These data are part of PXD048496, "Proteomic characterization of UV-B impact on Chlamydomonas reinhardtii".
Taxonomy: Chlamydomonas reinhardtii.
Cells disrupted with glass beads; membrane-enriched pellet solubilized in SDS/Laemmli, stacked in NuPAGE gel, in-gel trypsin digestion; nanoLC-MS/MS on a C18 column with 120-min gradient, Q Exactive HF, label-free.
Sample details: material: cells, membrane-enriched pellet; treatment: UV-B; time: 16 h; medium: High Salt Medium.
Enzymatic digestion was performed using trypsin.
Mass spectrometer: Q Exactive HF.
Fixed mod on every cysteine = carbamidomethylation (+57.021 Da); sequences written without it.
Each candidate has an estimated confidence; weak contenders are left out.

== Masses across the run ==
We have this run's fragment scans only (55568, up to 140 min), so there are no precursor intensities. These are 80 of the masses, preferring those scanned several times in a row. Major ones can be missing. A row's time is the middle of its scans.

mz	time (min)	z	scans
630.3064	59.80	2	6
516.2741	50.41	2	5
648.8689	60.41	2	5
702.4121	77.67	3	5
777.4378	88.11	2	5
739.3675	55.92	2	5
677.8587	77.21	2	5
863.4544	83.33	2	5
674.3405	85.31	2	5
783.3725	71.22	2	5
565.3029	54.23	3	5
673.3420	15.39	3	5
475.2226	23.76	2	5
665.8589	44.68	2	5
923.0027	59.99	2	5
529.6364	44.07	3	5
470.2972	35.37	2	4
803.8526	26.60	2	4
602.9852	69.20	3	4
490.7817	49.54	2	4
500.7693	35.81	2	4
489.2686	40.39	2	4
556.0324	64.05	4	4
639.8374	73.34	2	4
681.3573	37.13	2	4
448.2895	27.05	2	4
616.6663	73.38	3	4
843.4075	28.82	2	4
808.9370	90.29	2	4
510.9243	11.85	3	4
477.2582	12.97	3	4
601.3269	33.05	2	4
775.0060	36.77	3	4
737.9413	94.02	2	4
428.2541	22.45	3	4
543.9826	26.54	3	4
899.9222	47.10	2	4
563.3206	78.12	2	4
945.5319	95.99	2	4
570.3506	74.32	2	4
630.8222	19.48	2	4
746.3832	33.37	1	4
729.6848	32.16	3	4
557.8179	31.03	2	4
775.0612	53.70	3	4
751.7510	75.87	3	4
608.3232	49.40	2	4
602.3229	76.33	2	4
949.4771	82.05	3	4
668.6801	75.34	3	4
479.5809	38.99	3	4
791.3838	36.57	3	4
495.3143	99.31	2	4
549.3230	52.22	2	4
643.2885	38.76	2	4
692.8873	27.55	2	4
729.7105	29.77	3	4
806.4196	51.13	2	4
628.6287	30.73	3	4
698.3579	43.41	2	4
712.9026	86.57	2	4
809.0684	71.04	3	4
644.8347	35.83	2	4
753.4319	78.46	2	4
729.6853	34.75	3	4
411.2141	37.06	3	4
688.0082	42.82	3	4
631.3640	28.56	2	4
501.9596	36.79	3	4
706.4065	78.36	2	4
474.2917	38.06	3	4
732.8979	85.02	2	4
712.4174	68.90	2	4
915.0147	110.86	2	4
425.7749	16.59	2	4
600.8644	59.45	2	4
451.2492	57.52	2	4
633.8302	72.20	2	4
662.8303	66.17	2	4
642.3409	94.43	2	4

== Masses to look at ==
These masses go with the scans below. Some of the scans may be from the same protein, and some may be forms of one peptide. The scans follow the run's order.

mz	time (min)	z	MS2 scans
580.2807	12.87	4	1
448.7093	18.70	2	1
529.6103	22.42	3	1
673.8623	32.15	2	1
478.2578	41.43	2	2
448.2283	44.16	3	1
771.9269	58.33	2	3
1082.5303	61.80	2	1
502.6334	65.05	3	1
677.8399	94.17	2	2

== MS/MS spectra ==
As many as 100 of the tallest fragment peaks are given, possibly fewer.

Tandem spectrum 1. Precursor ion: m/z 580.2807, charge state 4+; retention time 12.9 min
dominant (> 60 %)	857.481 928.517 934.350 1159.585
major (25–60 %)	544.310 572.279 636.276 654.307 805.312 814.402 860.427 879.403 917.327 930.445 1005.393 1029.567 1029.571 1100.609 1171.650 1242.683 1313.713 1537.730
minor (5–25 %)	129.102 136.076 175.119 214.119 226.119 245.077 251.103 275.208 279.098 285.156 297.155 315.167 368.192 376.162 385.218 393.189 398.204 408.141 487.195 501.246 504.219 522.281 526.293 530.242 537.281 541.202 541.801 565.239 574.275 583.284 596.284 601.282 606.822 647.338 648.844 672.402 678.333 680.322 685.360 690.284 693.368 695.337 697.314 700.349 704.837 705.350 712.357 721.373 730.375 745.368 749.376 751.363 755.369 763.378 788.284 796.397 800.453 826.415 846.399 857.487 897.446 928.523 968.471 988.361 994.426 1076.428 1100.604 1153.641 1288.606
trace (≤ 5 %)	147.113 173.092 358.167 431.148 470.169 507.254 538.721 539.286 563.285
First choice: FGGNQADDEAAAAATAGGAKPGDKK
Match confidence: 99%
Source protein: methionine--tRNA ligase (CHLRE_02g087950v5, A0A2K3E124)
Fragment matches: 857.481 -> y9+ | 934.350 -> b9+ | 544.310 -> y5+ | 1171.650 -> y13+ | 1029.567 -> y11+ | 1242.683 -> y14+ | 1313.713 -> y15+ | 917.327 -> b9-NH3+ | 879.403 -> b20-NH3++ | 1005.393 -> b10+ | 805.312 -> b8+ | 928.523 -> y10+ | 1100.604 -> y12+ | 988.361 -> b10-NH3+ | 800.453 -> y8+ | 1076.428 -> b11+ | 129.102 -> y1-H2O+ | 275.208 -> y2+ | 690.284 -> b7+ | 705.350 -> y23+++ | 504.219 -> b5+ | 285.156 -> int AAAA | 1153.641 -> y13-H2O+ | 672.402 -> y6+ | 526.293 -> y5-H2O+ | 487.195 -> b5-NH3+ | 788.284 -> b8-NH3+ | 541.801 -> y12-H2O++ | 214.119 -> int AAA | 245.077 -> int DE | 398.204 -> int KPGD | 648.844 -> y15-NH3++ | 376.162 -> b4+ | 315.167 -> int AAAT | 147.113 -> y1+ | 173.092 -> int AT

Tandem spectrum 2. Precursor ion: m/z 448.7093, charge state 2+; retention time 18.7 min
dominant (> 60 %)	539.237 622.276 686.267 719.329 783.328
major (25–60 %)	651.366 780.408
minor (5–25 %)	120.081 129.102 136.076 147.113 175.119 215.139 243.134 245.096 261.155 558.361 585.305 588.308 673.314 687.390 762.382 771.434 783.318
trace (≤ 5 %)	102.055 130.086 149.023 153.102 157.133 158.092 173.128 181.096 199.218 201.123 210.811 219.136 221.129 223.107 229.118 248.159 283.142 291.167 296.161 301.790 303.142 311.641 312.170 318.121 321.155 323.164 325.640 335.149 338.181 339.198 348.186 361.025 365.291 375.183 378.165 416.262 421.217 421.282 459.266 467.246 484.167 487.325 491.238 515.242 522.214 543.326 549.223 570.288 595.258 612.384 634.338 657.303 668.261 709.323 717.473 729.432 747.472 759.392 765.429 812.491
First choice: LPM(ox)FGCR
Match confidence: 99%
Source protein: Ribulose bisphosphate carboxylase small subunit, chloroplastic 1 (RBCS1, P00873) (or a close relative)
Fragment matches: 622.276 -> y5-CH4SO+ | 719.329 -> y6-CH4SO+ | 539.237 -> y4+ | 783.328 -> y6+ | 686.267 -> y5+ | 175.119 -> y1+ | 120.081 -> immonium F | 522.214 -> y4-NH3+ | 158.092 -> y1-NH3+ | 335.149 -> y2+ | 318.121 -> y2-NH3+
Apparently also in the isolation window: KVDGDGTIALINK (3+, m/z 448.59): 147.113 -> y1+ | 261.155 -> y2+ | 487.325 -> y4+ | 515.242 -> b5+ | 558.361 -> y5+ | 673.314 -> b7+

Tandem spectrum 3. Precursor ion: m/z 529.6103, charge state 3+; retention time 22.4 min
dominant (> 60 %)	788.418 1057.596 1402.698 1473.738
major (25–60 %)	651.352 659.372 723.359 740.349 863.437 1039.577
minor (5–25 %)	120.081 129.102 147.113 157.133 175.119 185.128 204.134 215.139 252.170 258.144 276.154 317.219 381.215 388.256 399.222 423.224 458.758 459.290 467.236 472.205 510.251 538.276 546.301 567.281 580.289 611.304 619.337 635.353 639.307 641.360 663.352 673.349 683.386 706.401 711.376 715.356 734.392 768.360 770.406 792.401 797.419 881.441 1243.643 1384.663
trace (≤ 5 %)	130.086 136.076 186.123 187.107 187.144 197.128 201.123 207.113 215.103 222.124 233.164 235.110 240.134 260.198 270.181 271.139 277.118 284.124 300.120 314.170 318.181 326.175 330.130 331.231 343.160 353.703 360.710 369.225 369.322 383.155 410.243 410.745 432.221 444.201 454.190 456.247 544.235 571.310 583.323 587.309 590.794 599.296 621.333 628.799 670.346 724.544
First choice: IAVD(-h2o)RNPVETSFEK
Match confidence: 85%
Source protein: Photosystem I P700 chlorophyll a apoprotein A1 (psaA, P12154)
Fragment matches: 1473.738 -> y13+ | 1402.698 -> y12+ | 740.349 -> y6+ | 651.352 -> b6+ | 129.102 -> y1-H2O+ | 611.304 -> y5+ | 510.251 -> y4+ | 423.224 -> y3+ | 1384.663 -> y12-H2O+ | 381.215 -> b4+ | 147.113 -> y1+ | 157.133 -> a2+ | 185.128 -> b2+ | 258.144 -> y2-H2O+ | 120.081 -> immonium F | 467.236 -> int VD(-h2o)RN | 276.154 -> y2+ | 130.086 -> y1-NH3+

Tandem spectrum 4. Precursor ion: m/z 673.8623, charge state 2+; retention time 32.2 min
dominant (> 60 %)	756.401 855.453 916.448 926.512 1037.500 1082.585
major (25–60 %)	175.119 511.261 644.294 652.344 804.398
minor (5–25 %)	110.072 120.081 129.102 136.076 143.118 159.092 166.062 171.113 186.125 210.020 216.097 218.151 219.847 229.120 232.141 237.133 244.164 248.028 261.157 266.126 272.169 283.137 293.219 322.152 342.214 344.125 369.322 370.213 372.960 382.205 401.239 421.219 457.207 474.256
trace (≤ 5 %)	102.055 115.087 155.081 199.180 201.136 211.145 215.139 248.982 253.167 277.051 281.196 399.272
First choice: (fo)-HVGVAVAGLAPDGR
Match confidence: 90%
Source protein: Proteasome subunit alpha type-3 (CHLRE_14g619550v5, A8HP17)
Fragment matches: 926.512 -> y10+ | 756.401 -> y8+ | 175.119 -> y1+ | 322.152 -> b3+ | 232.141 -> y2+ | 421.219 -> b4+ | 166.062 -> b1+ | 237.133 -> a2+ | 110.072 -> immonium H | 171.113 -> int VA | 143.118 -> int VA-CO

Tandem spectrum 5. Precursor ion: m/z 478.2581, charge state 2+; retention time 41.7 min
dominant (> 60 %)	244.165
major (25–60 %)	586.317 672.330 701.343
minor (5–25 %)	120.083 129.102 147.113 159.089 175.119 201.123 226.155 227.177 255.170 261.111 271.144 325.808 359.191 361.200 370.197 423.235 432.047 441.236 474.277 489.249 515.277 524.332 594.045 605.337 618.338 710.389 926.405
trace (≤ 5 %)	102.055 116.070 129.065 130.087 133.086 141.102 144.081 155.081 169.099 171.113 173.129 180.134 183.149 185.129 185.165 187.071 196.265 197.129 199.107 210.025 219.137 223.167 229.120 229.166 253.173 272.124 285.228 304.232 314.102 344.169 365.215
First choice: (fo)-LLDAGVDPK
Match confidence: 85%
Source protein: Photosystem I P700 chlorophyll a apoprotein A1 (psaA, P12154)
Fragment matches: 244.165 -> y2+ | 701.343 -> y7+ | 586.317 -> y6+ | 255.170 -> b2+ | 370.197 -> b3+ | 515.277 -> y5+ | 226.155 -> y2-H2O+ | 359.191 -> y3+ | 129.102 -> y1-H2O+ | 441.236 -> b4+ | 147.113 -> y1+ | 201.123 -> int LD-CO | 227.177 -> a2+ | 229.120 -> int LD | 272.124 -> int GVD | 187.071 -> int DA | 130.087 -> y1-NH3+ | 129.065 -> int AG

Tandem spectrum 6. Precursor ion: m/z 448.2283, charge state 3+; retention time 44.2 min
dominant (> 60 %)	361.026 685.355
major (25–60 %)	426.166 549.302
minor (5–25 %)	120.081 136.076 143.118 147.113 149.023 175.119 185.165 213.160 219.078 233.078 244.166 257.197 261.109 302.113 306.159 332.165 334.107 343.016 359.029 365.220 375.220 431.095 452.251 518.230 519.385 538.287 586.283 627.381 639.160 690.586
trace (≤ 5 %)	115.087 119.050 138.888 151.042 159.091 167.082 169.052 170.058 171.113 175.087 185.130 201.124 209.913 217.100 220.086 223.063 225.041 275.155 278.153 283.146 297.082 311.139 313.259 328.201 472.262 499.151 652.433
First choice: AIM(ox)ADLYPSFAK
Match confidence: 99%
Source protein: Photosystem I P700 chlorophyll a apoprotein A1 (psaA, P12154)
Fragment matches: 549.302 -> y5+ | 136.076 -> immonium Y | 518.230 -> b5+ | 452.251 -> y4+ | 120.081 -> immonium F | 334.107 -> int M(ox)AD | 332.165 -> b3+ | 365.220 -> y3+ | 147.113 -> y1+ | 275.155 -> y5++ | 201.124 -> y2-NH3+ | 185.130 -> b2+

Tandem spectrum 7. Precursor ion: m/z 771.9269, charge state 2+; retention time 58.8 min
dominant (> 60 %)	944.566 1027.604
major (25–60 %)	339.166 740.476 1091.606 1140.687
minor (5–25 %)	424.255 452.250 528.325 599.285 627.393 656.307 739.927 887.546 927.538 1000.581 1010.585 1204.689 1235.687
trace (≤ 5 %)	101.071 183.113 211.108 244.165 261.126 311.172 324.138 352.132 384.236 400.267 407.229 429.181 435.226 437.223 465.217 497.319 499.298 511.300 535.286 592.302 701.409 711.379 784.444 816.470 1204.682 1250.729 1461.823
First choice: (pyro)-QVQIM(ox)GFLVQRPK
Match confidence: 99%
Source protein: Ribulose bisphosphate carboxylase small subunit, chloroplastic 1 (RBCS1, P00873) (or a close relative)
Fragment matches: 944.566 -> y8+ | 1027.604 -> y9-CH4SO+ | 1091.606 -> y9+ | 740.476 -> y6+ | 339.166 -> b3+ | 1140.687 -> y10-CH4SO+ | 627.393 -> y5+ | 887.546 -> y7+ | 1204.689 -> y10+ | 528.325 -> y4+ | 739.927 -> precursor-CH4SO++ | 452.250 -> b4+ | 927.538 -> y8-NH3+ | 599.285 -> b5+ | 1235.687 -> b11-CH4SO+ | 656.307 -> b6+ | 424.255 -> a4+ | 400.267 -> y3+ | 244.165 -> y2+ | 535.286 -> b5-CH4SO+ | 311.172 -> a3+ | 511.300 -> y4-NH3+ | 211.108 -> b2+ | 352.132 -> int M(ox)GF | 101.071 -> immonium Q | 183.113 -> a2+ | 465.217 -> int IM(ox)GF | 384.236 -> int VQR | 435.226 -> b4-NH3+ | 497.319 -> int LVQR | 261.126 -> int IM(ox)

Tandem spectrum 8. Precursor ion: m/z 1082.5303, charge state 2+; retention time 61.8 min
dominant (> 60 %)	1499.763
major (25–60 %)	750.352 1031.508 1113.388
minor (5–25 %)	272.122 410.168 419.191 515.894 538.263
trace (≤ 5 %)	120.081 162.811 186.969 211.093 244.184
First choice: FFDGVVPGATAAGQAEAEELGK
Match confidence: 60%
Source protein: methionine--tRNA ligase (CHLRE_02g087950v5, A0A2K3E124), if the peptide is right
Fragment matches: 1499.763 -> y16+ | 1031.508 -> y10+ | 419.191 -> int FDGV | 410.168 -> b3+ | 272.122 -> int DGV | 120.081 -> immonium F

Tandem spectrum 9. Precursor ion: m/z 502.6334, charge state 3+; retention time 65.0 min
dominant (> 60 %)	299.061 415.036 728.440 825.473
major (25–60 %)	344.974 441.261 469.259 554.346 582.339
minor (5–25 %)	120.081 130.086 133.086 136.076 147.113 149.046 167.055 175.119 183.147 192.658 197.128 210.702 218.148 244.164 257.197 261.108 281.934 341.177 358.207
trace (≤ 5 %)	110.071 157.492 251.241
First choice: FALHLVPSGILNPK
Match confidence: 99%
Source protein: Adenylosuccinate synthetase, chloroplastic (PURA, A8IW34)
Fragment matches: 825.473 -> y8+ | 728.440 -> y7+ | 582.339 -> b5+ | 554.346 -> a5+ | 469.259 -> b4+ | 441.261 -> a4+ | 120.081 -> immonium F | 244.164 -> y2+ | 341.177 -> y3-NH3+ | 358.207 -> y3+ | 197.128 -> int VP | 147.113 -> y1+ | 130.086 -> y1-NH3+ | 110.071 -> immonium H

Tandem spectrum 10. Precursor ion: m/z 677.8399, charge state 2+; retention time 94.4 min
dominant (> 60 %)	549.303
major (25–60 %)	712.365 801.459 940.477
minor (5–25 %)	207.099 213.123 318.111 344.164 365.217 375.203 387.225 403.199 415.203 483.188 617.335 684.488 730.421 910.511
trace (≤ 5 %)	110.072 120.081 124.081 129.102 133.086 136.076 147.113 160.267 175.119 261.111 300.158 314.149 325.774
Relative to scan 6, the neutral mass is about 12.00 Da heavier. The peaks in common include scan 6's y1+, y3+ and y5+. Shifted by that mass: that scan's b3+ to 344.164.
First choice: (fo)-AIMADLYPSFAK
Match confidence: 90%
Source protein: Photosystem I P700 chlorophyll a apoprotein A1 (psaA, P12154)
Fragment matches: 549.303 -> y5+ | 712.365 -> y6+ | 940.477 -> y8+ | 403.199 -> int PSFA | 344.164 -> b3+ | 318.111 -> int MAD | 365.217 -> y3+ | 415.203 -> b4+ | 213.123 -> b2+ | 136.076 -> immonium Y | 120.081 -> immonium F | 147.113 -> y1+ | 129.102 -> y1-H2O+

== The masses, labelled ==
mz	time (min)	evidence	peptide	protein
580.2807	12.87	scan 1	FGGNQADDEAAAAATAGGAKPGDKK	methionine--tRNA ligase (A0A2K3E124)
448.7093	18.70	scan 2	LPM(ox)FGCR	RBCS1 (or a close relative)
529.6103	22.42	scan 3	IAVD(-h2o)RNPVETSFEK	psaA
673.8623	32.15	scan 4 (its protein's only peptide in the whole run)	(fo)-HVGVAVAGLAPDGR	Proteasome subunit alpha type-3 (A8HP17) (rests on one peptide)
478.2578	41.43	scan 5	(fo)-LLDAGVDPK	psaA
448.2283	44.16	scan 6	AIM(ox)ADLYPSFAK	psaA
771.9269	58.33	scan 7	(pyro)-QVQIM(ox)GFLVQRPK	RBCS1 (or a close relative)
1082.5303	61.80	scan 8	FFDGVVPGATAAGQAEAEELGK (uncertain)	methionine--tRNA ligase (A0A2K3E124), if the peptide is right
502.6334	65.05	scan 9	FALHLVPSGILNPK	PURA
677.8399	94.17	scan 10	(fo)-AIMADLYPSFAK	psaA

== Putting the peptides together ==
- Scans 2 and 7: 2 peptides of Ribulose bisphosphate carboxylase small subunit, chloroplastic 1 (RBCS1, P00873). These scans cover residues 123-129 and 160-172 of its 185 residues. Each could also come from a close relative.
- Scans 3, 5, 6 and 10: 3 peptides of Photosystem I P700 chlorophyll a apoprotein A1 (psaA, P12154). These scans cover residues 15-28, 227-235 and 248-259 of its 751 residues.